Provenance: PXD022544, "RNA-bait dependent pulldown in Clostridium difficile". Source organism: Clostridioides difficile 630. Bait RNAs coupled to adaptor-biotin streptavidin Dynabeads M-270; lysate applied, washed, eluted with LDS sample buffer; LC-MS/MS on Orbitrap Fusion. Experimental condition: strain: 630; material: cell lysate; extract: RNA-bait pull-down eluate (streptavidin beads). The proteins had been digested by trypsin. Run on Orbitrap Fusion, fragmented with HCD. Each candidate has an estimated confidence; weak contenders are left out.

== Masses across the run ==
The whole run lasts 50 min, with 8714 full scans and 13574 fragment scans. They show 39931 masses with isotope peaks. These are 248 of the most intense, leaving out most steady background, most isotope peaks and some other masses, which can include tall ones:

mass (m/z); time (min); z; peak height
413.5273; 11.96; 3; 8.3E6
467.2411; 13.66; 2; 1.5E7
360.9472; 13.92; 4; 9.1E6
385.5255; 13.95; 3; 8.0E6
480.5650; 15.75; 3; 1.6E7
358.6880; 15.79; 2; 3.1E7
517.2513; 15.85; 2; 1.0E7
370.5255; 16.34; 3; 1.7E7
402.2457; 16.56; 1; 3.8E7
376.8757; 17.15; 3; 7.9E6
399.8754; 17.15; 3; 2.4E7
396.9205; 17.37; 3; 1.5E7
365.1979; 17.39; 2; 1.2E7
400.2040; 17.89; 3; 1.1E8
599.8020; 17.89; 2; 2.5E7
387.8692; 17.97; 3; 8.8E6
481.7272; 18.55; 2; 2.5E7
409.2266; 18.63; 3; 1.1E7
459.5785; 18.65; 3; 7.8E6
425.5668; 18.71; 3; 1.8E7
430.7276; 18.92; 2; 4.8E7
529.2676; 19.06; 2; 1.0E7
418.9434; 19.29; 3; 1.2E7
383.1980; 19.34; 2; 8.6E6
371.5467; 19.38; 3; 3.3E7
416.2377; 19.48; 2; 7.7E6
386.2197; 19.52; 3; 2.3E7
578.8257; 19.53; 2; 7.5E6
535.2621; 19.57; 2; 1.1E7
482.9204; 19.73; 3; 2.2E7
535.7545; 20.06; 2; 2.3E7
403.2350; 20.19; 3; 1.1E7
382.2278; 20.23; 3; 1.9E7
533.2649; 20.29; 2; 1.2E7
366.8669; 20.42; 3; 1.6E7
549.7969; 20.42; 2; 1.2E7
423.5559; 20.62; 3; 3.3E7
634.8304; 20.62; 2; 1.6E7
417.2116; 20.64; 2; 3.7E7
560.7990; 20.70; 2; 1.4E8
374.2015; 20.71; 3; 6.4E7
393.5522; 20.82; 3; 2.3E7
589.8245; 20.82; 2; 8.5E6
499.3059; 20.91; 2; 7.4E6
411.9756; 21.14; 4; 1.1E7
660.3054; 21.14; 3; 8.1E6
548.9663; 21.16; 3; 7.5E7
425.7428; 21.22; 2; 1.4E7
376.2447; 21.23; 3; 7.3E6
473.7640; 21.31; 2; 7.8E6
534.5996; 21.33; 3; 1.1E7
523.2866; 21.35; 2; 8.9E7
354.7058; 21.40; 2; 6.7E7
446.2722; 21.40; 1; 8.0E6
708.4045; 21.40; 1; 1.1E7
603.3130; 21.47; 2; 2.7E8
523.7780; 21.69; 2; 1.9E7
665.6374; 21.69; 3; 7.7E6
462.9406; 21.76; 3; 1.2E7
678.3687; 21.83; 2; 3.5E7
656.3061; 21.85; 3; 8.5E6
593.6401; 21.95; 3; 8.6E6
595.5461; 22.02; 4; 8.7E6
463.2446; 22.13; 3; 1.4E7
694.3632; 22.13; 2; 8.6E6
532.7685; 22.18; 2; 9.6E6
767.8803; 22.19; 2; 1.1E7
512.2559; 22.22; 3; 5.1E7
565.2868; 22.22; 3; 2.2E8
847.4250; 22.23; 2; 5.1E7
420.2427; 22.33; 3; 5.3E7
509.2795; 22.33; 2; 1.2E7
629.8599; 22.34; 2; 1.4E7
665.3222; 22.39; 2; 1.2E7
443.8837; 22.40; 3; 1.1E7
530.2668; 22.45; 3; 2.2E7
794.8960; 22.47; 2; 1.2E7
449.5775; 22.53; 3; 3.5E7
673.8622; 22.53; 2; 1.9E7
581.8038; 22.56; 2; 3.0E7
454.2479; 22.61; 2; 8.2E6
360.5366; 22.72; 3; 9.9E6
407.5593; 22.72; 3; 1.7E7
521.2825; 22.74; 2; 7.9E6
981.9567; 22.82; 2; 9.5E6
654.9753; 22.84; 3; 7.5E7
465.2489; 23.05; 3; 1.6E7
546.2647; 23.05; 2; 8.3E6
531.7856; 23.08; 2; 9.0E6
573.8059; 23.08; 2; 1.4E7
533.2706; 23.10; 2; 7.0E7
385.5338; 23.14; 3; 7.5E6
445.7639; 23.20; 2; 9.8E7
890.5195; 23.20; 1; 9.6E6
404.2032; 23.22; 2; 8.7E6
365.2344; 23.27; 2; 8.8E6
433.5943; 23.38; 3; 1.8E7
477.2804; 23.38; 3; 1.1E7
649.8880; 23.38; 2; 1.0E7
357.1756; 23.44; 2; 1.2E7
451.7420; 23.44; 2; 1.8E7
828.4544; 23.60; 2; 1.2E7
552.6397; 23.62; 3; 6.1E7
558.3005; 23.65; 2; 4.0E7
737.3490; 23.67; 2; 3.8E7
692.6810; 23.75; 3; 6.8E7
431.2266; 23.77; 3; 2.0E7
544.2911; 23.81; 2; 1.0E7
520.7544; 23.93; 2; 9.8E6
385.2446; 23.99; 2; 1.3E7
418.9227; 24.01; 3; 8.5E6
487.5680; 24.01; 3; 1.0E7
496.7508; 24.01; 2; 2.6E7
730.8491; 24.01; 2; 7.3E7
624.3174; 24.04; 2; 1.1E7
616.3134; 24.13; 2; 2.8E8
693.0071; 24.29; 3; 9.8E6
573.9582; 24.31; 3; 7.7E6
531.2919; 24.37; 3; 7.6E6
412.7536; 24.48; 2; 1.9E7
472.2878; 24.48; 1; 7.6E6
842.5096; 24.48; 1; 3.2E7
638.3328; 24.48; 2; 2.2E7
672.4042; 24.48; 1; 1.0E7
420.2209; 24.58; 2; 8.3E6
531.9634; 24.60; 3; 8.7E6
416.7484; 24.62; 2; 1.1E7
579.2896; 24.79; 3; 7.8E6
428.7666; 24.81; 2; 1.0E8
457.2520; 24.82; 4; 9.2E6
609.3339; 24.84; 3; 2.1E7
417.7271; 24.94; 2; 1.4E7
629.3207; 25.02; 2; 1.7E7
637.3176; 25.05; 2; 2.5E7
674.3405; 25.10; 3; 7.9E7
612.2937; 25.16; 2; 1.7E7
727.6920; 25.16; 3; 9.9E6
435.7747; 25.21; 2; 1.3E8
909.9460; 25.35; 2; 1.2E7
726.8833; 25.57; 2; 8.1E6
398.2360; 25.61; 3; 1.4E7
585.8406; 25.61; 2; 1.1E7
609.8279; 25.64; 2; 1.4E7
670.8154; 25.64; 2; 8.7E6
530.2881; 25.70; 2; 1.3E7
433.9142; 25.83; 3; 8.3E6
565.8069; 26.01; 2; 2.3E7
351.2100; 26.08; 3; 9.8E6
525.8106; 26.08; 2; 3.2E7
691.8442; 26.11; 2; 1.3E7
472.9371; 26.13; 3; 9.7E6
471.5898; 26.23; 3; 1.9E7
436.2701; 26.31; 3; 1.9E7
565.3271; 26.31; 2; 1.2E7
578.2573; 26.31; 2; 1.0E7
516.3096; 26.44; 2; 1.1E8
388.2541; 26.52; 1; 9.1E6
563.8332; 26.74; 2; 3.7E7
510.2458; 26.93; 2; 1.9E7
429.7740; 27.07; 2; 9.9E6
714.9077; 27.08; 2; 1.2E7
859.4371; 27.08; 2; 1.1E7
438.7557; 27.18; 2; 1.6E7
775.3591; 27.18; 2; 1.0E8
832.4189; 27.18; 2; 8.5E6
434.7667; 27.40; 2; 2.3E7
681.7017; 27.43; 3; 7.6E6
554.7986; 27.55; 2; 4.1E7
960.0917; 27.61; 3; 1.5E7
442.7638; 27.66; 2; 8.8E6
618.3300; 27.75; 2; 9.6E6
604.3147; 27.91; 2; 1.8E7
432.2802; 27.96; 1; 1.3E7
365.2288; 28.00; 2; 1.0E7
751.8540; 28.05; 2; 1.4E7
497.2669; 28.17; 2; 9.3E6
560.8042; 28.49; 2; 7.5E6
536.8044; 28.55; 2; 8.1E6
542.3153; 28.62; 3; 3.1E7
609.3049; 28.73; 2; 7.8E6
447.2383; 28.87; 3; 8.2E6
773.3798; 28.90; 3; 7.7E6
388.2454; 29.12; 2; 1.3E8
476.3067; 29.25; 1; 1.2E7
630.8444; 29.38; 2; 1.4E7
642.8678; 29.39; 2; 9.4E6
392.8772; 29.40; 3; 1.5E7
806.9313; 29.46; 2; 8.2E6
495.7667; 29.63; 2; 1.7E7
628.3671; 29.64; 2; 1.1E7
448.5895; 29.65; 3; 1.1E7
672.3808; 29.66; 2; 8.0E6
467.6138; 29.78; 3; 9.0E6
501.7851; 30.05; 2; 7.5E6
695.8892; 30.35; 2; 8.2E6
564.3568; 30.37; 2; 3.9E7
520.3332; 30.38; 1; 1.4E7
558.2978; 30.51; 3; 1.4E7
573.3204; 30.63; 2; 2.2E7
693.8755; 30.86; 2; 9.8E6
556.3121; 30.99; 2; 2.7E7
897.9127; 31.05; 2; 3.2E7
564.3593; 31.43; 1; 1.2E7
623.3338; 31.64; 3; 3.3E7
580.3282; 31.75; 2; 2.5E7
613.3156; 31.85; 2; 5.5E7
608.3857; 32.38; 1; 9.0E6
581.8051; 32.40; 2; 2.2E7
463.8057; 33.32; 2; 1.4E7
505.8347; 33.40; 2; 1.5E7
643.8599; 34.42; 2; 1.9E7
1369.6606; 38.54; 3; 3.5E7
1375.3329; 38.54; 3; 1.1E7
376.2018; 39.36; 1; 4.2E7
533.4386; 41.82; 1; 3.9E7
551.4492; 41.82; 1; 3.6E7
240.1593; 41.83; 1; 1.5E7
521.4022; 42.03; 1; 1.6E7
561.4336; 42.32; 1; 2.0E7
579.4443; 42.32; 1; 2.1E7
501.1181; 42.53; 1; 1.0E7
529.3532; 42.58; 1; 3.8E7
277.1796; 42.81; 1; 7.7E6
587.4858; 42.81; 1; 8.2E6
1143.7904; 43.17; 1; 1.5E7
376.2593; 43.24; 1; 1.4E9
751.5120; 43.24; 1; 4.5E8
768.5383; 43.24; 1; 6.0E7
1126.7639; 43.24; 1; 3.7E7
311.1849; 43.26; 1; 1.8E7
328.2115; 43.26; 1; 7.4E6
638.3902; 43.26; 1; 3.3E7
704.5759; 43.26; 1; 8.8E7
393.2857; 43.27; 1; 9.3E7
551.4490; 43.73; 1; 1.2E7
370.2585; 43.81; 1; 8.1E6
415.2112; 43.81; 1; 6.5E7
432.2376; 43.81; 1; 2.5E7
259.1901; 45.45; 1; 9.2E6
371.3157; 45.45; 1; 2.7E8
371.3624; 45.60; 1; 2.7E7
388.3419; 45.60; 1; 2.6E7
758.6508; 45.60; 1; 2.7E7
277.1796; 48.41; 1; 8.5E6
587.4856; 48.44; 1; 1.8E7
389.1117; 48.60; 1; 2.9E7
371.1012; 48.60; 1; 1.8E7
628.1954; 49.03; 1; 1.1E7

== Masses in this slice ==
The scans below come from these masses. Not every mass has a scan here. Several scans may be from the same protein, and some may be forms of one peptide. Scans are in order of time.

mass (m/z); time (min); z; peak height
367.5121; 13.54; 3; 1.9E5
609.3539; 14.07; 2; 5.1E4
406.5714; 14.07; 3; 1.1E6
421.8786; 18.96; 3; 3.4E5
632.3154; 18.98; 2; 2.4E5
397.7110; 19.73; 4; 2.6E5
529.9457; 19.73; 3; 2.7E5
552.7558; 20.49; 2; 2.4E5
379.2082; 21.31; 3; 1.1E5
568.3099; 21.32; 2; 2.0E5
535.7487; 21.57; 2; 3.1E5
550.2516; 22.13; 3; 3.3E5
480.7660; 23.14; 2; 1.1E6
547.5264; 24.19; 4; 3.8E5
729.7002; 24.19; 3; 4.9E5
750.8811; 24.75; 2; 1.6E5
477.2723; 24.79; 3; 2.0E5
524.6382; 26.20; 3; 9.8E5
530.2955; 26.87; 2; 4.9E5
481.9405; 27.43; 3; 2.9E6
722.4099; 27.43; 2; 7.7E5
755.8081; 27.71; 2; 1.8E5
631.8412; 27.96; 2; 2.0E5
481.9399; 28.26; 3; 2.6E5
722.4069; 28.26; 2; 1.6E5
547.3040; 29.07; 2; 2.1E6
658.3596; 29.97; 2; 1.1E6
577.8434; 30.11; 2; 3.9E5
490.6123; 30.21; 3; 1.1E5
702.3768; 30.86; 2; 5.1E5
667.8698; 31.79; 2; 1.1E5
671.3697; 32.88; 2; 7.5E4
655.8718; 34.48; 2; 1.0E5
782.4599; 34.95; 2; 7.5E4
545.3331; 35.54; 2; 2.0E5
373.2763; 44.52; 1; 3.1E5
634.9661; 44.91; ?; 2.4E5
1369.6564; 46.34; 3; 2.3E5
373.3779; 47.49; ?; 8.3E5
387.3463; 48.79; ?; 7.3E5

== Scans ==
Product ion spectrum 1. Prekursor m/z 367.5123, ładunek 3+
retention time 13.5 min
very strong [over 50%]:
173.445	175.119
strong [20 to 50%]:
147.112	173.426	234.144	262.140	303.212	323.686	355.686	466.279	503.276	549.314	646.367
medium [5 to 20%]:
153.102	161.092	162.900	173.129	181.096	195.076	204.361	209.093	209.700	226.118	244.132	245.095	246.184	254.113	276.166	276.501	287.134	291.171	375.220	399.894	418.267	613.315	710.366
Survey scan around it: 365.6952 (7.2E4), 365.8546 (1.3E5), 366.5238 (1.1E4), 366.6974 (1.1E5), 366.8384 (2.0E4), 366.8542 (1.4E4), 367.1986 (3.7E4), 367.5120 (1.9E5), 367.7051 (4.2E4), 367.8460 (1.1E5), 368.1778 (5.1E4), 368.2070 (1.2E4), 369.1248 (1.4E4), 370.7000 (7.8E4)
Labelled peaks: y1 = 175.119 | y2 = 303.212 | y3 = 466.279 | y4 = 613.315 | y5 = 710.366 | y5^2 = 355.686 | y4-CH4SO = 549.314 | y5-CH4SO = 646.367 | y5-CH4SO^2 = 323.686
Ranking:
1) M(ox)DKPM(ox)YKR - good
Source protein: Uridylate kinase (pyrH, Q185S7)

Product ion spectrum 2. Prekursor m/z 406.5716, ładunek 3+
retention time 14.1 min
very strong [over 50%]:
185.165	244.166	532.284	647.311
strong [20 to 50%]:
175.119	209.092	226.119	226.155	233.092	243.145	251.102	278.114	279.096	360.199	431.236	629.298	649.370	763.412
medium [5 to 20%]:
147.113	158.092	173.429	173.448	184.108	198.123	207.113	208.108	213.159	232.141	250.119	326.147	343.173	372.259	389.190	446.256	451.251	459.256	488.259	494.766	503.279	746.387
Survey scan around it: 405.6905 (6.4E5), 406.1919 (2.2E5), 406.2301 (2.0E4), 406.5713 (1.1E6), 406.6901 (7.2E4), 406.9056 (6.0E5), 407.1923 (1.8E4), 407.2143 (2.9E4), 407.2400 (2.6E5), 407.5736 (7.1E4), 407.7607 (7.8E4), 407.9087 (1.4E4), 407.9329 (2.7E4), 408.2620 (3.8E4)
Labelled peaks: y1 = 147.113 | y2 = 244.166 | y3 = 372.259 | y5 = 649.370 | y6 = 763.412 | y7^2 = 446.256 | y8^2 = 503.279 | b2 = 213.159 | y2-H2O = 226.155 | y6-NH3 = 746.387 | y8-NH3^2 = 494.766 | a2 = 185.165
Ranking:
1) LVNKNYNKPK - firm
Source protein: Transcription antiterminator, PTS operon regulator (CD630_30310, Q184L9)
Probable second peptide in the scan: YDTAQGR [z=2] - y1 = 175.119 | y2 = 232.141 | b2 = 279.096 | y3 = 360.199 | y4 = 431.236 | y5 = 532.284 | y6 = 647.311

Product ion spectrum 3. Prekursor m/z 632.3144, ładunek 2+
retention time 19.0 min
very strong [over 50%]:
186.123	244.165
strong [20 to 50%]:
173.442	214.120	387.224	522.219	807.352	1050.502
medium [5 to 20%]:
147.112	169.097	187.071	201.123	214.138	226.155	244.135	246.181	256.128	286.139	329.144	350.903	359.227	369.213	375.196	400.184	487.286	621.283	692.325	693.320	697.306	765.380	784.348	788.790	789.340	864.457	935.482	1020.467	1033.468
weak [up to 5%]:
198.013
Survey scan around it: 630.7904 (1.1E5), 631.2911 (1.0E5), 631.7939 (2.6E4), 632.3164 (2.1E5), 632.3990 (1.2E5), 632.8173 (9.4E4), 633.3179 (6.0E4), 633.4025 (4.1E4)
Labelled peaks: y1 = 147.112 | y2 = 244.165 | y4 = 487.286 | y6 = 765.380 | y7 = 864.457 | y8 = 935.482 | y9 = 1050.502 | b2 = 214.120 | b3 = 329.144 | b4 = 400.184 | b9 = 1020.467 | y2-H2O = 226.155 | y9-NH3 = 1033.468 | a2 = 186.123 | int DA = 187.071 | int VDA = 286.139 | int YDKD = 522.219
Ranking:
1) NVDAVYDKDPK - firm
Source protein: Uridylate kinase (pyrH, Q185S7)

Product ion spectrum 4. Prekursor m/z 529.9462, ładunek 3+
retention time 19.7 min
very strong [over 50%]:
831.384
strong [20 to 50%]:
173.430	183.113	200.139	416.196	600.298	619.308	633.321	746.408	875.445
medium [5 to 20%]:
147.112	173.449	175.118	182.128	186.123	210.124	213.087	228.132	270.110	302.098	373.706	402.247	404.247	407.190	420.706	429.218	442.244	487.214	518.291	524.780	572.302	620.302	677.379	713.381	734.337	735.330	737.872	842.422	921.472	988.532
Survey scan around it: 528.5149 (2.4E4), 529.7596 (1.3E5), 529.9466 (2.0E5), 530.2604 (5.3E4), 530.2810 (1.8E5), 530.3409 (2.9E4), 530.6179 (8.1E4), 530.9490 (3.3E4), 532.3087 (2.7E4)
Labelled peaks: y1 = 147.112 | y3 = 404.247 | y4 = 518.291 | y5 = 633.321 | y6 = 746.408 | y6^2 = 373.706 | y7 = 875.445 | y8 = 988.532 | y13^2 = 737.872 | b6 = 600.298 | b7 = 713.381 | b8 = 842.422 | y7-H2O^2 = 429.218 | a6 = 572.302 | int DGE = 302.098 | int DNKE = 487.214
Ranking:
1) IGKDGEIELDNKEK - firm
Source protein: CRISPR-associated autoregulator DevR family protein protein (CD630_29800, Q184H1)

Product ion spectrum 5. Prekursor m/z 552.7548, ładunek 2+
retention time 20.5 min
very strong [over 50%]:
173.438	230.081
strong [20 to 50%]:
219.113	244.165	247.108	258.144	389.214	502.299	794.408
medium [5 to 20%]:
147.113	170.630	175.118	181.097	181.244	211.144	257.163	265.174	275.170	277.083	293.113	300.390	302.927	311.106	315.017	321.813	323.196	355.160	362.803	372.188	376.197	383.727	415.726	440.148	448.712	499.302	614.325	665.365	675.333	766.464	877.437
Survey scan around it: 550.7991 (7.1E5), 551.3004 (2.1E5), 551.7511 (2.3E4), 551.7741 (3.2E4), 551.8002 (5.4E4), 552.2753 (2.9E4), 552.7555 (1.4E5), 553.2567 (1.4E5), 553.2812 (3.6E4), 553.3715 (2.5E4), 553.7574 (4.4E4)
Labelled peaks: y1 = 147.113 | y2 = 275.170 | y3 = 389.214 | y4 = 502.299 | y5 = 665.365 | y6 = 794.408 | b2 = 311.106 | b3 = 440.148 | y2-H2O = 257.163 | y2-NH3 = 258.144 | y3-NH3 = 372.188 | y7-CH4SO = 877.437 | b2-CH4SO = 247.108
Ranking:
1) YM(ox)EYINQK - firm
Source protein: Phage integrase site-specific recombinase XerD-like (CD630_12220, Q18B87)

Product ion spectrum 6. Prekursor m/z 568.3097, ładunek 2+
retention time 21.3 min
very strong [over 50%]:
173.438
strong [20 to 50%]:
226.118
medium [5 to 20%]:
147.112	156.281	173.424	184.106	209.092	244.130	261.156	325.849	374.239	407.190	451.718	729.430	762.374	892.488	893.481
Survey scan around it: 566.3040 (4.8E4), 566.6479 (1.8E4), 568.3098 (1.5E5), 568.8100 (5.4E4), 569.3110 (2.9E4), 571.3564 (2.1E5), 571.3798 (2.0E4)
Labelled peaks: y1 = 147.112 | y2 = 261.156 | y3 = 374.239 | y6 = 729.430 | y7 = 892.488 | b2 = 244.130 | b3 = 407.190 | b6 = 762.374 | b2-H2O = 226.118
Ranking:
1) DKYNQILNK - firm
Source protein: Transcription antiterminator, PTS operon regulator (CD630_30310, Q184L9)

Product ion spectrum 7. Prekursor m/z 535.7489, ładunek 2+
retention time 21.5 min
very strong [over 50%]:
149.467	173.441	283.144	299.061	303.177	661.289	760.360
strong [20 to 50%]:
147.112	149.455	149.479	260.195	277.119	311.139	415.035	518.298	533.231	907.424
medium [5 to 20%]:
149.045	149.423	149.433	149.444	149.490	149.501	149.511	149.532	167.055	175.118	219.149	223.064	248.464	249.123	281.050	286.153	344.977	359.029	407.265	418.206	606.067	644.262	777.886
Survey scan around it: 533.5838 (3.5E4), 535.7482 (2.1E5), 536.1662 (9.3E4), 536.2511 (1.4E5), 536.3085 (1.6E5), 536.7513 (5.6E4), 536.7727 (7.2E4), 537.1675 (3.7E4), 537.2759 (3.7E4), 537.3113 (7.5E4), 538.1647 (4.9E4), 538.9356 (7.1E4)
Labelled peaks: y1 = 175.118 | y2 = 303.177 | y3 = 418.206 | y4 = 533.231 | y5 = 661.289 | y6 = 760.360 | y7 = 907.424 | b2 = 311.139 | y2-NH3 = 286.153 | y5-NH3 = 644.262 | a2 = 283.144
Ranking:
1) YFVQDDQR - firm
Source protein: Transcription antiterminator, PTS operon regulator (CD630_30310, Q184L9)

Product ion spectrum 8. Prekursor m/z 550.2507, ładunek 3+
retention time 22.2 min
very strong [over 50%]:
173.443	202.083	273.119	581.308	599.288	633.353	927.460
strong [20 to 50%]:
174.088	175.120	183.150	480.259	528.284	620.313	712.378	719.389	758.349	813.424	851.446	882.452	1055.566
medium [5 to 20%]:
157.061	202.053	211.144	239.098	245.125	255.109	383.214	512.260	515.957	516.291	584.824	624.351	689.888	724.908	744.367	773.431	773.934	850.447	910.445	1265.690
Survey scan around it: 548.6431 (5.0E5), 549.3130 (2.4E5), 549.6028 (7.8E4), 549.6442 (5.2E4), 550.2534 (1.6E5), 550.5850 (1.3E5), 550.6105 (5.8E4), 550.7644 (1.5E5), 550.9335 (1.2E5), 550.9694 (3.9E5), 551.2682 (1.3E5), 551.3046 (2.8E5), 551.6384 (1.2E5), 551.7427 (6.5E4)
Labelled peaks: y1 = 175.120 | y4 = 480.259 | y5 = 581.308 | y6 = 744.367 | b7 = 758.349 | y2-NH3 = 245.125
Ranking:
1) LSRDDGNM(ox)YTFASR - good
Source protein: CRISPR-associated autoregulator DevR family protein protein (CD630_29800, Q184H1)
Probable second peptide in the scan: NSAIPLKNTLSEHAR [z=3] - b2 = 202.083 | b3 = 273.119 | y4 = 512.260 | y6 = 712.378 | y7 = 813.424 | y9 = 1055.566

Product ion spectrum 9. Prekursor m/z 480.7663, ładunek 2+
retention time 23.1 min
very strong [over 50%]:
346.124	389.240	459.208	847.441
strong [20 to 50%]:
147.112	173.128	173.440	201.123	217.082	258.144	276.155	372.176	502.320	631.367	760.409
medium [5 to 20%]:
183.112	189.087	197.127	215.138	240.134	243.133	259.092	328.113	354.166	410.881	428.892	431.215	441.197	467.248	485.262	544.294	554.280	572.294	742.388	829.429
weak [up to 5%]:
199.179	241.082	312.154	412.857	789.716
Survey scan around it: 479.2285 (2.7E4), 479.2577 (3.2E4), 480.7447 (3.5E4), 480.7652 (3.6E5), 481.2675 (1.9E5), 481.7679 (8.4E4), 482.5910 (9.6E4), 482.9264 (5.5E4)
Labelled peaks: y1 = 147.112 | y2 = 276.155 | y3 = 389.240 | y4 = 502.320 | y5 = 631.367 | y6 = 760.409 | y7 = 847.441 | b2 = 201.123 | b4 = 459.208 | b5 = 572.294 | y2-H2O = 258.144 | y6-H2O = 742.388 | y7-H2O = 829.429 | b2-H2O = 183.112 | b3-H2O = 312.154 | b4-H2O = 441.197 | b5-H2O = 554.280 | a2 = 173.128 | a4 = 431.215 | a5 = 544.294 | int SE-CO = 189.087 | int EI-CO = 215.138 | int SE = 217.082 | int EE-H2O = 241.082 | int EI = 243.133 | int EE = 259.092 | int SEE-H2O = 328.113 | int SEE = 346.124 | int EEI-H2O = 354.166 | int EEI = 372.176 | int EEII = 485.262
Ranking:
1) ISEEIIEK - firm
Source protein: Transcription antiterminator, PTS operon regulator (CD630_30310, Q184L9)

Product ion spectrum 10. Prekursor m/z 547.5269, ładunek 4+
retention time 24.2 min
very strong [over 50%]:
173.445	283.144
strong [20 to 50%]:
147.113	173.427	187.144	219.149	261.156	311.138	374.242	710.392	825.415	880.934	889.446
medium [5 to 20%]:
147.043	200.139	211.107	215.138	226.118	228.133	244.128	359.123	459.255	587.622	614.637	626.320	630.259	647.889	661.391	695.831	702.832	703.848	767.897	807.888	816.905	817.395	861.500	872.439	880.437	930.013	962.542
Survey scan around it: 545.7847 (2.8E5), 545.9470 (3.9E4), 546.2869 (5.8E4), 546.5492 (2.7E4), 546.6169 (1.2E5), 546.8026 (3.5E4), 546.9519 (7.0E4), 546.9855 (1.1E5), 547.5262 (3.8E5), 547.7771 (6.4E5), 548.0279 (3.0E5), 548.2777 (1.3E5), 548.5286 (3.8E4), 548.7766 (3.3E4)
Against scan 6, the neutral mass is about 1051.47 Da heavier. Shared peaks include scan 6's y1, y2 and y3.
Labelled peaks: y1 = 147.113 | y2 = 261.156 | y3 = 374.242 | y11^2 = 710.392 | y12^2 = 767.897 | y13^2 = 825.415 | y14^2 = 889.446 | y15^3 = 626.320 | b2 = 311.138 | y2-NH3 = 244.128 | y13-NH3^2 = 816.905 | y14-H2O^2 = 880.437 | y14-NH3^2 = 880.934 | a2 = 283.144 | int VQ-CO = 200.139 | int VQ = 228.133
Ranking:
1) YFVQDDQRDKYNQILNK - firm
Source protein: Transcription antiterminator, PTS operon regulator (CD630_30310, Q184L9)

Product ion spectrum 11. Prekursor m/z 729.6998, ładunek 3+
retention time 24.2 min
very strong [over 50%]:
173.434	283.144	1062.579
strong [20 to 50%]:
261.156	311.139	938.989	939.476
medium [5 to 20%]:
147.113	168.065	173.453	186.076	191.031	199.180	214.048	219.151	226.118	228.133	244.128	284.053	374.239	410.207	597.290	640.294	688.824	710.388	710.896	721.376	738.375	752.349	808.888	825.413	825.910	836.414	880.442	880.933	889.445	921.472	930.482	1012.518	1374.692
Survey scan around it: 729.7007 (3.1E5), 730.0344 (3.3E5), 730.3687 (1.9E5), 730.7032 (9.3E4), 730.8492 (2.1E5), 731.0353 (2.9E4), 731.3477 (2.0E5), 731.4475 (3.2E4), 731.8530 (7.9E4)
The same neutral mass as scan 10, in a different charge state and at about the same time. The peaks in common include scan 10's b2, y1, y2, y3, y11^2, y13^2 and y14^2.
Labelled peaks: y1 = 147.113 | y2 = 261.156 | y3 = 374.239 | y11^2 = 710.388 | y13^2 = 825.413 | y14^2 = 889.445 | y16^2 = 1012.518 | b2 = 311.139 | b3 = 410.207 | y2-NH3 = 244.128 | y14-H2O^2 = 880.442 | y14-NH3^2 = 880.933 | a2 = 283.144 | int VQ = 228.133 | y11^2 13C = 710.896 | y13^2 13C = 825.910
Ranking:
1) YFVQDDQRDKYNQILNK - firm
Source protein: Transcription antiterminator, PTS operon regulator (CD630_30310, Q184L9)

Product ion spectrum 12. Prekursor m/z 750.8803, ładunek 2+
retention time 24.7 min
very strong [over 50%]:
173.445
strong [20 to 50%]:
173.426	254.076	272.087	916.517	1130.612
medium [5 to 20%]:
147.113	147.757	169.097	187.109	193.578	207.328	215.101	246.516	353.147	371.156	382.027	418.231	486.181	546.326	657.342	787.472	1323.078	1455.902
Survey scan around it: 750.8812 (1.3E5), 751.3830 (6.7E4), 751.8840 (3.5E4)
Labelled peaks: y1 = 147.113 | y4 = 418.231 | y5 = 546.326 | y7 = 787.472 | y8 = 916.517 | y10 = 1130.612 | b2 = 272.087 | b3 = 371.156 | b4 = 486.181 | b2-H2O = 254.076 | b3-H2O = 353.147 | int DV-CO = 187.109 | int DV = 215.101
Ranking:
1) (ac)-NDVDVELQKAEAK - good
Source protein: Phage integrase site-specific recombinase XerD-like (CD630_12220, Q18B87)

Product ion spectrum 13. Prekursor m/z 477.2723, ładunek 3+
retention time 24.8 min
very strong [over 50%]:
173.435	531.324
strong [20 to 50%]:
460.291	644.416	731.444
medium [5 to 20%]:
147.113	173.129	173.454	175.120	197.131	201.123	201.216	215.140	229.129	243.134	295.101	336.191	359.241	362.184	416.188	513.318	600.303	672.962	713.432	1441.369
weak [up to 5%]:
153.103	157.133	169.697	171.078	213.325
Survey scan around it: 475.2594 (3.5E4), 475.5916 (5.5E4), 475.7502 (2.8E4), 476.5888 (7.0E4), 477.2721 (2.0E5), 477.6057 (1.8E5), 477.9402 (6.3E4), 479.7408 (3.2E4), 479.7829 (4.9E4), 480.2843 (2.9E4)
Labelled peaks: y1 = 175.120 | y3 = 359.241 | y4 = 460.291 | y5 = 531.324 | y6 = 644.416 | y7 = 731.444 | b2 = 243.134 | b5 = 600.303 | y2-NH3 = 229.129 | y5-H2O = 513.318 | y7-H2O = 713.432 | a2 = 215.140 | int SI-CO = 173.129 | int SI = 201.123
Ranking:
1) LEKDNVSIATIAR - firm
Source protein: Phage integrase site-specific recombinase XerD-like (CD630_12220, Q18B87)

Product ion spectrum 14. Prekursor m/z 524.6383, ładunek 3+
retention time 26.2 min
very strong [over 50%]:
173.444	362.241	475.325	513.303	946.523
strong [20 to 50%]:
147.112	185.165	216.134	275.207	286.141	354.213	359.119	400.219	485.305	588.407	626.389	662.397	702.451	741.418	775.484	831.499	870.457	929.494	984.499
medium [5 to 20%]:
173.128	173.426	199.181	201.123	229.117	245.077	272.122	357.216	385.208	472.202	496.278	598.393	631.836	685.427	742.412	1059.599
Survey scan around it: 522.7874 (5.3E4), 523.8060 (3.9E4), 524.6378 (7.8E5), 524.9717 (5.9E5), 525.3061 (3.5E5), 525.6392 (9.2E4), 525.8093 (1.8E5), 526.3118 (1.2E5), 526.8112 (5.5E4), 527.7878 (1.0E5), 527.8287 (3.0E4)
Labelled peaks: y1 = 147.112 | y2 = 275.207 | y3 = 362.241 | y4 = 475.325 | y5 = 588.407 | y6 = 702.451 | y7 = 831.499 | y8 = 946.523 | y9 = 1059.599 | b4 = 400.219 | b5 = 513.303 | b6 = 626.389 | b7 = 741.418 | b8 = 870.457 | b9 = 984.499 | y6-NH3 = 685.427 | y8-NH3 = 929.494 | b5-NH3 = 496.278 | a5 = 485.305 | a6 = 598.393 | int IS-CO = 173.128 | int IS = 201.123 | int SK = 216.134 | int DL = 229.117 | int DE = 245.077 | int VGD = 272.122 | int GDL = 286.141 | int DEN = 359.119 | int VGDL = 385.208 | int IDEN = 472.202
Ranking:
1) KVGDLIDENLISKK - firm
Source protein: Transcription antiterminator, PTS operon regulator (CD630_30310, Q184L9)

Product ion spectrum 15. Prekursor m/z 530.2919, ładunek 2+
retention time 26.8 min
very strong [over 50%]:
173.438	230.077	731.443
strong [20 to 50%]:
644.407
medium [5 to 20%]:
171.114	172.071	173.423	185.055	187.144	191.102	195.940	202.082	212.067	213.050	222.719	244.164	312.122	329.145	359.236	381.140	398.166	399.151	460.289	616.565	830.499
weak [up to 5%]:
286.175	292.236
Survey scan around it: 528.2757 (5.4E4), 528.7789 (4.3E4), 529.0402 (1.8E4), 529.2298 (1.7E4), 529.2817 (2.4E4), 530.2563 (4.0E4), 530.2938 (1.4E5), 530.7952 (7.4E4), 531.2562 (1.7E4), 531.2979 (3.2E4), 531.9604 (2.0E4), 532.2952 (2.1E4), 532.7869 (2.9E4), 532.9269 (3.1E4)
Against scan 13, this peptide measures about 370.23 Da lighter. Recurring here: scan 13's y3, y4, y6 and y7. Shifted by that mass: scan 13's b5 to 230.077 (b2 here).
Labelled peaks: y3 = 359.236 | y4 = 460.289 | y6 = 644.407 | y7 = 731.443 | y8 = 830.499 | b2 = 230.077 | b3 = 329.145 | b2-H2O = 212.067 | b2-NH3 = 213.050 | b3-NH3 = 312.122 | b4-H2O = 398.166 | b4-NH3 = 399.151 | a2 = 202.082 | int IAT = 286.175
Ranking:
1) DNVSIATIAR - firm
Source protein: Phage integrase site-specific recombinase XerD-like (CD630_12220, Q18B87)

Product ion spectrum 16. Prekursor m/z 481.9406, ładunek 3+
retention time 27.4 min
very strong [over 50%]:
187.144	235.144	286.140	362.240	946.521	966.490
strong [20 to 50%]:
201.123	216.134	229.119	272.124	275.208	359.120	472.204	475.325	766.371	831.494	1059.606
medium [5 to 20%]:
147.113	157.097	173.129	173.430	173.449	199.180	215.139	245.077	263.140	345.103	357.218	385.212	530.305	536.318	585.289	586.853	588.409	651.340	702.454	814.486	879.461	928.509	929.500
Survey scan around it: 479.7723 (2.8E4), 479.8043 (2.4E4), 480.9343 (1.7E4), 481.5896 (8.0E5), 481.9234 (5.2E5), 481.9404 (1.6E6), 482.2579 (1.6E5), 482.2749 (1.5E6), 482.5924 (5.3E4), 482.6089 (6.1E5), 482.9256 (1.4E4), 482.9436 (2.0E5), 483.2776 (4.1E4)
Relative to scan 14, the neutral mass is about 128.09 Da lighter. Recurring here: scan 14's y2, y3, y4, y5, y6, y7, y8 and y9. Moved by the same mass: that scan's b4 to 272.124 (b3 here), b5 to 385.212 (b4 here).
Labelled peaks: y1 = 147.113 | y2 = 275.208 | y3 = 362.240 | y4 = 475.325 | y5 = 588.409 | y6 = 702.454 | y7 = 831.494 | y8 = 946.521 | y9 = 1059.606 | y9^2 = 530.305 | y10^2 = 586.853 | b2 = 157.097 | b3 = 272.124 | b4 = 385.212 | y8-H2O = 928.509 | y8-NH3 = 929.500 | int IS-CO = 173.129 | int IS = 201.123 | int SK = 216.134 | int DL = 229.119 | int DE = 245.077 | int GDL = 286.140 | int DEN = 359.120 | int IDEN = 472.204
Ranking:
1) VGDLIDENLISKK - firm
Source protein: Transcription antiterminator, PTS operon regulator (CD630_30310, Q184L9)

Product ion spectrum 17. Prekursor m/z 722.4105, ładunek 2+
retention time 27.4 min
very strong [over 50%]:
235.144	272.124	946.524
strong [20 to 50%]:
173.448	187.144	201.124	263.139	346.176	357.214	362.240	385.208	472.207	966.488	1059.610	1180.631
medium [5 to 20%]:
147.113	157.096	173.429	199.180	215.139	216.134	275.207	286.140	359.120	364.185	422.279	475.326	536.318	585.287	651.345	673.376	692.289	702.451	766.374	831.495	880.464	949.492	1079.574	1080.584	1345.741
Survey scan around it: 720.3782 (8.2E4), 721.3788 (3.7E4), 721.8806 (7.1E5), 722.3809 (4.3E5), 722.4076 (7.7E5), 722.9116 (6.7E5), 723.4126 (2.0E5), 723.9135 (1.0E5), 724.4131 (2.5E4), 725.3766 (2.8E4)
Same neutral mass as scan 16, at another charge and at about the same time. The peaks in common include that scan's y1, y2, y3, y4, y6, y7, y8 and y9.
Labelled peaks: y1 = 147.113 | y2 = 275.207 | y3 = 362.240 | y4 = 475.326 | y6 = 702.451 | y7 = 831.495 | y8 = 946.524 | y9 = 1059.610 | b2 = 157.096 | b3 = 272.124 | b4 = 385.208 | a4 = 357.214 | int GDL = 286.140 | int DEN = 359.120 | int IDEN = 472.207
Ranking:
1) VGDLIDENLISKK - good
Source protein: Transcription antiterminator, PTS operon regulator (CD630_30310, Q184L9)

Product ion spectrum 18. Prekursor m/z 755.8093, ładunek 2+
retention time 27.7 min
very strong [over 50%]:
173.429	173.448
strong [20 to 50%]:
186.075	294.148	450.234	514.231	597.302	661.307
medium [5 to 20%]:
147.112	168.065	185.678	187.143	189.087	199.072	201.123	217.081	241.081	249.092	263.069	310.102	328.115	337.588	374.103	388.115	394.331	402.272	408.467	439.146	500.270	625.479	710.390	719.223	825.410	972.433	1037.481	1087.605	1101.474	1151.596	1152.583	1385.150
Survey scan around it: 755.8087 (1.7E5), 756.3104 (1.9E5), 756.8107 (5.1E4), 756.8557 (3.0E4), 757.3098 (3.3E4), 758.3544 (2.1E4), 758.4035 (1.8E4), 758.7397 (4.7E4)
Labelled peaks: y1 = 147.112 | y2 = 294.148 | y4 = 514.231 | b2 = 217.081 | y4-CH4SO = 450.234 | y5-CH4SO = 597.302 | y6-CH4SO = 710.390 | y7-CH4SO = 825.410 | b2-H2O = 199.072 | b3-H2O = 328.115 | b6-H2O = 719.223 | a2 = 189.087
Ranking:
1) ESEEM(ox)DLFGYM(ox)K - good
Source protein: CRISPR-associated autoregulator DevR family protein protein (CD630_29800, Q184H1)

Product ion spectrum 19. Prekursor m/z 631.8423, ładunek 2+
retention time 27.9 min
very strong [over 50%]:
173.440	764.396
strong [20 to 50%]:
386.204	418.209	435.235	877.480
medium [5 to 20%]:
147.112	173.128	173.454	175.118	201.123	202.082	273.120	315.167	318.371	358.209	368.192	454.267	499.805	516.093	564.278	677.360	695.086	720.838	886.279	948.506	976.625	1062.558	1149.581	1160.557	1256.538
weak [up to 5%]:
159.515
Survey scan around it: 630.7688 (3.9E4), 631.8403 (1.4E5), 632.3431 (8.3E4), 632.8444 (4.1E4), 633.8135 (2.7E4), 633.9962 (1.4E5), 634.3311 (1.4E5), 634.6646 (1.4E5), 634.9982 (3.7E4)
Labelled peaks: y1 = 175.118 | y3 = 435.235 | y4 = 564.278 | y5 = 677.360 | y6 = 764.396 | y7 = 877.480 | y8 = 948.506 | y9 = 1062.558 | y10 = 1149.581 | b2 = 201.123 | b3 = 315.167 | b4 = 386.204 | y3-NH3 = 418.209 | b4-H2O = 368.192 | a2 = 173.128 | a4 = 358.209 | int SN = 202.082 | int SNA = 273.120
Ranking:
1) LSNAISLEPYR - firm
Source protein: CRISPR-associated autoregulator DevR family protein protein (CD630_29800, Q184H1)

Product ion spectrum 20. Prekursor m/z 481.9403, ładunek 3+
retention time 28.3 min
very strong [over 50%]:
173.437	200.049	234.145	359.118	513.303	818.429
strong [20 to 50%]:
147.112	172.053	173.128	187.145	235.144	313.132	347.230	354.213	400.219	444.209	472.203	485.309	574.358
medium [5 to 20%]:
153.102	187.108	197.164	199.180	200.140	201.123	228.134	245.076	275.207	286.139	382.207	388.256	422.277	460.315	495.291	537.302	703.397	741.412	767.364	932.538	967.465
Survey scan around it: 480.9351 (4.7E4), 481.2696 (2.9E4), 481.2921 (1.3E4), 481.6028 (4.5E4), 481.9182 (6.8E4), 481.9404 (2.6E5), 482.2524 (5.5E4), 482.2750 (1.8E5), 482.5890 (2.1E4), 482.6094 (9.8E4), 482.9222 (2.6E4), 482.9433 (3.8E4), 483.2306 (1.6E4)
Against scan 14, the neutral mass is about 128.09 Da lighter. The peaks in common include that scan's b4, b5, b7 and y1. Shifted by that mass: scan 14's y3 to 234.145 (y2 here), y4 to 347.230 (y3 here), y5 to 460.315 (y4 here), y6 to 574.358 (y5 here), y7 to 703.397 (y6 here).
Labelled peaks: y1 = 147.112 | y2 = 234.145 | y3 = 347.230 | y4 = 460.315 | y5 = 574.358 | y6 = 703.397 | y7 = 818.429 | b4 = 400.219 | b5 = 513.303 | b7 = 741.412 | b4-H2O = 382.207 | b5-H2O = 495.291 | b9-NH3 = 967.465 | a5 = 485.309 | int GDL = 286.139 | int DEN = 359.118 | int IDEN = 472.203
Ranking:
1) KVGDLIDENLISK - firm
Source protein: Transcription antiterminator, PTS operon regulator (CD630_30310, Q184L9)

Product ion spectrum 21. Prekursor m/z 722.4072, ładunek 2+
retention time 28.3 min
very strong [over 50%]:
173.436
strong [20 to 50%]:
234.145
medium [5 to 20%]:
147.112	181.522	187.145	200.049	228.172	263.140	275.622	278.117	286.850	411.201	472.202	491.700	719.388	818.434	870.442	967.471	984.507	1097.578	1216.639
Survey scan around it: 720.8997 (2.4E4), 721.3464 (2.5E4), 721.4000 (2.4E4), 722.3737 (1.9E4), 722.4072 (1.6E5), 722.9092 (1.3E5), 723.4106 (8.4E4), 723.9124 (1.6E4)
The same neutral mass as scan 20, at another charge and at about the same time. The peaks in common include that scan's y1, y2 and y7.
Labelled peaks: y1 = 147.112 | y2 = 234.145 | y7 = 818.434 | y11 = 1216.639 | b2 = 228.172 | b8 = 870.442 | b9 = 984.507 | b10 = 1097.578 | b9-NH3 = 967.471 | int IDEN = 472.202
Ranking:
1) KVGDLIDENLISK - firm
Source protein: Transcription antiterminator, PTS operon regulator (CD630_30310, Q184L9)

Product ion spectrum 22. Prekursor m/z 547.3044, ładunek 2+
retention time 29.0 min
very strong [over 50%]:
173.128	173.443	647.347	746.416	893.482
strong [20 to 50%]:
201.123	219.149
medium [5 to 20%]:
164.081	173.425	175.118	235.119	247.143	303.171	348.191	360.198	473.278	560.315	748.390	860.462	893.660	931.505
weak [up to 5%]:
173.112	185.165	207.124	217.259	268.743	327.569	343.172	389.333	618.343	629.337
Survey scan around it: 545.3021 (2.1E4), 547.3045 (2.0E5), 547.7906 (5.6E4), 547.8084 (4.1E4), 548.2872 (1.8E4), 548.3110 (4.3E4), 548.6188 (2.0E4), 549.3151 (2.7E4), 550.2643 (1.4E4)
Labelled peaks: y1 = 175.118 | y3 = 360.198 | y4 = 473.278 | y5 = 560.315 | y6 = 647.347 | y7 = 746.416 | y8 = 893.482 | b2 = 201.123 | b3 = 348.191 | y3-NH3 = 343.172 | y6-H2O = 629.337 | a2 = 173.128 | int FV-CO = 219.149 | int FV = 247.143
Ranking:
1) SLFVSSLGQR - firm
Source protein: Phage integrase site-specific recombinase XerD-like (CD630_12220, Q18B87)

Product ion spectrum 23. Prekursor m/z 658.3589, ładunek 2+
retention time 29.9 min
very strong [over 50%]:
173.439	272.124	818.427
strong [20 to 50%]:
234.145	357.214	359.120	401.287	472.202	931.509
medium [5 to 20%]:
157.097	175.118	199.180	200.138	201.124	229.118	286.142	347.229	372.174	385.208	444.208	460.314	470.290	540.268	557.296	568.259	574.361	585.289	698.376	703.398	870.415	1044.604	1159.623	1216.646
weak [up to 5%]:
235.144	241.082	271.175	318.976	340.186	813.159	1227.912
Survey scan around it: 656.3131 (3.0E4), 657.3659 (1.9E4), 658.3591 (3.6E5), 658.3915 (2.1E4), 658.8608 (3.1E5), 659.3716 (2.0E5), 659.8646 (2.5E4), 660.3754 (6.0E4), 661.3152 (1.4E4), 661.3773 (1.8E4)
Relative to scan 20, this peptide measures about 128.10 Da lighter. Recurring here: that scan's y2, y3, y4, y5, y6 and y7. Shifted by that mass: that scan's b4 to 272.124 (b3 here), b5 to 385.208 (b4 here).
Labelled peaks: y2 = 234.145 | y3 = 347.229 | y4 = 460.314 | y5 = 574.361 | y6 = 703.398 | y7 = 818.427 | y8 = 931.509 | y9 = 1044.604 | y10 = 1159.623 | y11 = 1216.646 | b2 = 157.097 | b3 = 272.124 | b4 = 385.208 | a4 = 357.214 | int IS = 201.124 | int DL = 229.118 | int GDL = 286.142 | int DEN = 359.120 | int IDEN = 472.202
Ranking:
1) VGDLIDENLISK - firm
Source protein: Transcription antiterminator, PTS operon regulator (CD630_30310, Q184L9)

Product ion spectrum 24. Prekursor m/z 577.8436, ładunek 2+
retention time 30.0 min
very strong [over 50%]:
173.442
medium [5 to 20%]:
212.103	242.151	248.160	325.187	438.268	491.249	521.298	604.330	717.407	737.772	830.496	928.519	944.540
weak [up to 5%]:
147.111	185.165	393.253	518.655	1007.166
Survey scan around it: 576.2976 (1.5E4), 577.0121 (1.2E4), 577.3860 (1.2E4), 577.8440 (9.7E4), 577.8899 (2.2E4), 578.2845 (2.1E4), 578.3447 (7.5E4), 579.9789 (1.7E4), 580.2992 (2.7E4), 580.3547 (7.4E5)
Labelled peaks: y1 = 147.111 | y2 = 248.160 | y4 = 491.249 | y5 = 604.330 | y6 = 717.407 | y7 = 830.496 | y8 = 944.540 | y9^2 = 521.298 | b3 = 325.187 | b4 = 438.268
Ranking:
1) LPNLILNETK - firm
Source protein: Transcription antiterminator, PTS operon regulator (CD630_30310, Q184L9)

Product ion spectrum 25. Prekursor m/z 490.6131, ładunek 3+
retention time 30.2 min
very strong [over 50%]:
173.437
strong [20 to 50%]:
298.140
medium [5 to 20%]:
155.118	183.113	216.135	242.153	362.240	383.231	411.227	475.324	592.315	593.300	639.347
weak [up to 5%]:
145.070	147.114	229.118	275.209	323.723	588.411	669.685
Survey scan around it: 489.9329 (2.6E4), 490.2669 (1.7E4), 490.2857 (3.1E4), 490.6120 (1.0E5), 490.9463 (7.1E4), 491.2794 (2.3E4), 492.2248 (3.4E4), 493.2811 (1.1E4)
Compared with scan 17, the neutral mass is about 26.01 Da heavier. Shared peaks include scan 17's y1, y2, y3 and y4. Shifted by that mass: scan 17's b2 to 183.113, b3 to 298.140, b4 to 411.227.
Labelled peaks: y1 = 147.114 | y2 = 275.209 | y3 = 362.240 | y4 = 475.324 | y5 = 588.411 | b2 = 183.113 | b3 = 298.140 | b4 = 411.227 | b6 = 639.347 | a2 = 155.118 | a4 = 383.231
Ranking:
1) (+26)-VGDLIDENLISKK - good
Source protein: Transcription antiterminator, PTS operon regulator (CD630_30310, Q184L9)

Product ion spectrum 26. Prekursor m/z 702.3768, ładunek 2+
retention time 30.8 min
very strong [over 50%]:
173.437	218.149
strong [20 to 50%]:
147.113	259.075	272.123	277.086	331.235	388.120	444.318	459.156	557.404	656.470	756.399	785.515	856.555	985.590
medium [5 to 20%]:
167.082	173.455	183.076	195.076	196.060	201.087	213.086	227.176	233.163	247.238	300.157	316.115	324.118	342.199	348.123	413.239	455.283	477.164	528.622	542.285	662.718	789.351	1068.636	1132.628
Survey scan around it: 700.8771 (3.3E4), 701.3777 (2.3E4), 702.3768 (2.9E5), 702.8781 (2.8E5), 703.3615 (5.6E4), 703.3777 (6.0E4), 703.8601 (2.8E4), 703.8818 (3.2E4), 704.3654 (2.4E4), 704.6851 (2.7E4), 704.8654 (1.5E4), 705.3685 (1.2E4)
Labelled peaks: y1 = 147.113 | y2 = 218.149 | y3 = 331.235 | y4 = 444.318 | y5 = 557.404 | y6 = 656.470 | y7 = 785.515 | y8 = 856.555 | y9 = 985.590 | y10 = 1132.628 | b3 = 272.123 | y10-CH4SO = 1068.636 | int AE-H2O = 183.076 | int AE = 201.087 | int IL = 227.176 | int EM(ox)-H2O = 259.075 | int EM(ox) = 277.086 | int AEV = 300.157 | int AEM(ox) = 348.123 | int AEVI = 413.239 | int EVIL = 455.283 | int AEM(ox)E = 477.164
Ranking:
1) AAEM(ox)EAEVILLAK - firm
Source protein: Uridylate kinase (pyrH, Q185S7)

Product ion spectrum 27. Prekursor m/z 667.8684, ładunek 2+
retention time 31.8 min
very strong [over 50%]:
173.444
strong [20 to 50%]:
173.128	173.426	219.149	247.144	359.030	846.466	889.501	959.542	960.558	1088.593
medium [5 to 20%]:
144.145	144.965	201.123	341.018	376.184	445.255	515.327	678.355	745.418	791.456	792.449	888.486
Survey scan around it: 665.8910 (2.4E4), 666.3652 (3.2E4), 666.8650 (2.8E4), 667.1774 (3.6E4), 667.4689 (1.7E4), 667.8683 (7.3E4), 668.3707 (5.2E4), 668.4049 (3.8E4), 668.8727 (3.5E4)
Labelled peaks: y4 = 515.327 | y6 = 745.418 | y7 = 846.466 | y8 = 959.542 | y9 = 1088.593 | b2 = 247.144 | b3 = 376.184 | a2 = 219.149
Ranking:
1) VFELTTENIIR - firm
Source protein: Uridylate kinase (pyrH, Q185S7)

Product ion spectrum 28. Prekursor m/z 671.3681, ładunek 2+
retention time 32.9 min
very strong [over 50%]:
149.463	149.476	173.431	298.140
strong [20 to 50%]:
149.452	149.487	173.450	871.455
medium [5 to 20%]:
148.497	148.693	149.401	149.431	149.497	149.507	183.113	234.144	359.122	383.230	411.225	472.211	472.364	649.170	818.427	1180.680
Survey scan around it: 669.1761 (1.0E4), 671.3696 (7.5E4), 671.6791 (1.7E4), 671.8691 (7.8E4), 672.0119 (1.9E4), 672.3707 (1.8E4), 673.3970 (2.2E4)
Labelled peaks: y2 = 234.144 | y7 = 818.427 | b2 = 183.113 | b3 = 298.140 | b4 = 411.225 | a4 = 383.230
Ranking:
1) (+26)-VGDLIDENLISK - tentative
Source protein: Transcription antiterminator, PTS operon regulator (CD630_30310, Q184L9), if the peptide is right

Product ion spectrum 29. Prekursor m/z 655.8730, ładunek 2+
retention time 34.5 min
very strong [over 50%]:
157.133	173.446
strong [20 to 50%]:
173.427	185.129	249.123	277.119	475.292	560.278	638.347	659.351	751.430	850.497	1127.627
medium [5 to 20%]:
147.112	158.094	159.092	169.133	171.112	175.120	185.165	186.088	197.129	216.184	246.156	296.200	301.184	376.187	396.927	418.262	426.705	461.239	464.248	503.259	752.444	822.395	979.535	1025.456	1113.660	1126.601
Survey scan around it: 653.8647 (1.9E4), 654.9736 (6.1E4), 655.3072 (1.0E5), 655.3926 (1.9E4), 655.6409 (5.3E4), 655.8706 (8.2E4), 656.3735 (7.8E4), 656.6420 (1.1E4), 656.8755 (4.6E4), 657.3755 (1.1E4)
Labelled peaks: y1 = 147.112 | y4 = 418.262 | y5 = 475.292 | y6 = 638.347 | y7 = 751.430 | y8 = 850.497 | y9 = 979.535 | y10 = 1126.601 | b2 = 185.129 | b4 = 461.239 | a2 = 157.133 | int FEV = 376.187
Ranking:
1) AIFEVLYGTGIK - firm
Source protein: Phage integrase site-specific recombinase XerD-like (CD630_12220, Q18B87)

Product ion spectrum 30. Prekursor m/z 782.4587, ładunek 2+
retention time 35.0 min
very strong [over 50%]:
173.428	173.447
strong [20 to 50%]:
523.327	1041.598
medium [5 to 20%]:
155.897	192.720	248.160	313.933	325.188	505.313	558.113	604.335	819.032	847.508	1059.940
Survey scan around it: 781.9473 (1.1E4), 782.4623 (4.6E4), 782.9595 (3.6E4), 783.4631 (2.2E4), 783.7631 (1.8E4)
Compared with scan 24, this peptide measures about 409.23 Da heavier. Recurring here: scan 24's y2 and y5. Shifted by that mass: scan 24's b4 to 847.508 (b8 here).
Labelled peaks: y2 = 248.160 | y5 = 604.335 | y9 = 1041.598 | b5 = 523.327 | b8 = 847.508 | b5-H2O = 505.313 | int LPN = 325.188
Ranking:
1) (pyro)-QGIKLPNLILNETK - good
Source protein: Transcription antiterminator, PTS operon regulator (CD630_30310, Q184L9)

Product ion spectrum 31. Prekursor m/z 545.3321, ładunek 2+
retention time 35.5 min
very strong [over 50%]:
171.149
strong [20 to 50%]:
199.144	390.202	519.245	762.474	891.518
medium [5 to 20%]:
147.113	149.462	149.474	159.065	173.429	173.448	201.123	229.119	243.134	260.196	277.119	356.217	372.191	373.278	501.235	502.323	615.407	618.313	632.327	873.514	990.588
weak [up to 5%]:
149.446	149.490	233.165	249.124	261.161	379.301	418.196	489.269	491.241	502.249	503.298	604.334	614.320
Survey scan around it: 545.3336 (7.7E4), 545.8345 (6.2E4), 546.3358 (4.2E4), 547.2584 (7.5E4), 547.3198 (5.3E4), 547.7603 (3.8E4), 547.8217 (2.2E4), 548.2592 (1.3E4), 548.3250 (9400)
Labelled peaks: y1 = 147.113 | y2 = 260.196 | y3 = 373.278 | y4 = 502.323 | y5 = 615.407 | y6 = 762.474 | y7 = 891.518 | y8 = 990.588 | b2 = 199.144 | y7-H2O = 873.514 | a2 = 171.149 | int VE-CO = 201.123 | int VE = 229.119 | int FL-CO = 233.165 | int LE = 243.134 | int EF-CO = 249.124 | int FL = 261.161 | int EF = 277.119 | int LEI = 356.217 | int EFL-H2O = 372.191 | int EFL = 390.202 | int VEFL = 489.269 | int EFLE = 519.245
Ranking:
1) VVEFLEIIK - firm
Source protein: CRISPR-associated autoregulator DevR family protein protein (CD630_29800, Q184H1)

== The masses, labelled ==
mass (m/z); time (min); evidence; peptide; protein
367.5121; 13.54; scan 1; M(ox)DKPM(ox)YKR; pyrH
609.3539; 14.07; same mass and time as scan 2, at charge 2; LVNKNYNKPK; Transcription antiterminator, PTS operon regulator (Q184L9)
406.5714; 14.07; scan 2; LVNKNYNKPK; Transcription antiterminator, PTS operon regulator (Q184L9)
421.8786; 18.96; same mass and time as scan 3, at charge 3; NVDAVYDKDPK; pyrH
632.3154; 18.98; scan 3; NVDAVYDKDPK; pyrH
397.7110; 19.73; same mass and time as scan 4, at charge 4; IGKDGEIELDNKEK; CRISPR-associated autoregulator DevR family protein protein (Q184H1)
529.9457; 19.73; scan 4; IGKDGEIELDNKEK; CRISPR-associated autoregulator DevR family protein protein (Q184H1)
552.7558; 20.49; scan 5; YM(ox)EYINQK; Phage integrase site-specific recombinase XerD-like (Q18B87)
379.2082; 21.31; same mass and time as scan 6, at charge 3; DKYNQILNK; Transcription antiterminator, PTS operon regulator (Q184L9)
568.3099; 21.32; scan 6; DKYNQILNK; Transcription antiterminator, PTS operon regulator (Q184L9)
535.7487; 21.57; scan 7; YFVQDDQR; Transcription antiterminator, PTS operon regulator (Q184L9)
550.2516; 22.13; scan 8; LSRDDGNM(ox)YTFASR; CRISPR-associated autoregulator DevR family protein protein (Q184H1)
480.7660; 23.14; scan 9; ISEEIIEK; Transcription antiterminator, PTS operon regulator (Q184L9)
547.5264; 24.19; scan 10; YFVQDDQRDKYNQILNK; Transcription antiterminator, PTS operon regulator (Q184L9)
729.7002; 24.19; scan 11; YFVQDDQRDKYNQILNK; Transcription antiterminator, PTS operon regulator (Q184L9)
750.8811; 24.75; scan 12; (ac)-NDVDVELQKAEAK; Phage integrase site-specific recombinase XerD-like (Q18B87)
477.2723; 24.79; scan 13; LEKDNVSIATIAR; Phage integrase site-specific recombinase XerD-like (Q18B87)
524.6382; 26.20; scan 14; KVGDLIDENLISKK; Transcription antiterminator, PTS operon regulator (Q184L9)
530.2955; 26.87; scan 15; DNVSIATIAR; Phage integrase site-specific recombinase XerD-like (Q18B87)
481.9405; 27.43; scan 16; VGDLIDENLISKK; Transcription antiterminator, PTS operon regulator (Q184L9)
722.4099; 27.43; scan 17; VGDLIDENLISKK; Transcription antiterminator, PTS operon regulator (Q184L9)
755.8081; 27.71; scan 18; ESEEM(ox)DLFGYM(ox)K; CRISPR-associated autoregulator DevR family protein protein (Q184H1)
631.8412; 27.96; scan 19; LSNAISLEPYR; CRISPR-associated autoregulator DevR family protein protein (Q184H1)
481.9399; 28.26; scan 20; KVGDLIDENLISK; Transcription antiterminator, PTS operon regulator (Q184L9)
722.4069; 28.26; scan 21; KVGDLIDENLISK; Transcription antiterminator, PTS operon regulator (Q184L9)
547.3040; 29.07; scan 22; SLFVSSLGQR; Phage integrase site-specific recombinase XerD-like (Q18B87)
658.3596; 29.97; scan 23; VGDLIDENLISK; Transcription antiterminator, PTS operon regulator (Q184L9)
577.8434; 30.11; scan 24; LPNLILNETK; Transcription antiterminator, PTS operon regulator (Q184L9)
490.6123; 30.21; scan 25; (+26)-VGDLIDENLISKK; Transcription antiterminator, PTS operon regulator (Q184L9)
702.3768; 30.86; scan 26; AAEM(ox)EAEVILLAK; pyrH
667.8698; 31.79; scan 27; VFELTTENIIR; pyrH
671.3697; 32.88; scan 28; (+26)-VGDLIDENLISK (only a guess); Transcription antiterminator, PTS operon regulator (Q184L9), if the peptide is right
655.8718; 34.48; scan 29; AIFEVLYGTGIK; Phage integrase site-specific recombinase XerD-like (Q18B87)
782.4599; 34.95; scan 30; (pyro)-QGIKLPNLILNETK; Transcription antiterminator, PTS operon regulator (Q184L9)
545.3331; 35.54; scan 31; VVEFLEIIK; CRISPR-associated autoregulator DevR family protein protein (Q184H1)
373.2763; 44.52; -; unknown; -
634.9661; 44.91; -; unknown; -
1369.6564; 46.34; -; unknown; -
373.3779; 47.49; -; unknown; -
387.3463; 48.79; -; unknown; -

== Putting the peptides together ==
- Scans 1, 3, 26 and 27: 4 peptides of Uridylate kinase (pyrH, Q185S7). These scans cover residues 1-8, 148-171 and 212-222 of its 234 residues.
- Scans 2, 6, 7, 9, 10, 11, 14, 16, 17, 20, 21, 23, 24, 25 and 30: 11 peptides of Transcription antiterminator, PTS operon regulator (CD630_30310, Q184L9). These scans cover residues 34-64, 72-79, 109-122 and 231-240 of its 278 residues. Scan 28 may belong here too.
- Scans 4, 8, 18, 19 and 31: 5 peptides of CRISPR-associated autoregulator DevR family protein protein (CD630_29800, Q184H1). These scans cover residues 31-44, 83-94, 116-126, 168-181 and 185-193 of its 304 residues.
- Scans 5, 12, 13, 15, 22 and 29: 6 peptides of Phage integrase site-specific recombinase XerD-like (CD630_12220, Q18B87). These scans cover residues 32-39, 58-70, 133-144, 203-212 and 292-304 of its 304 residues.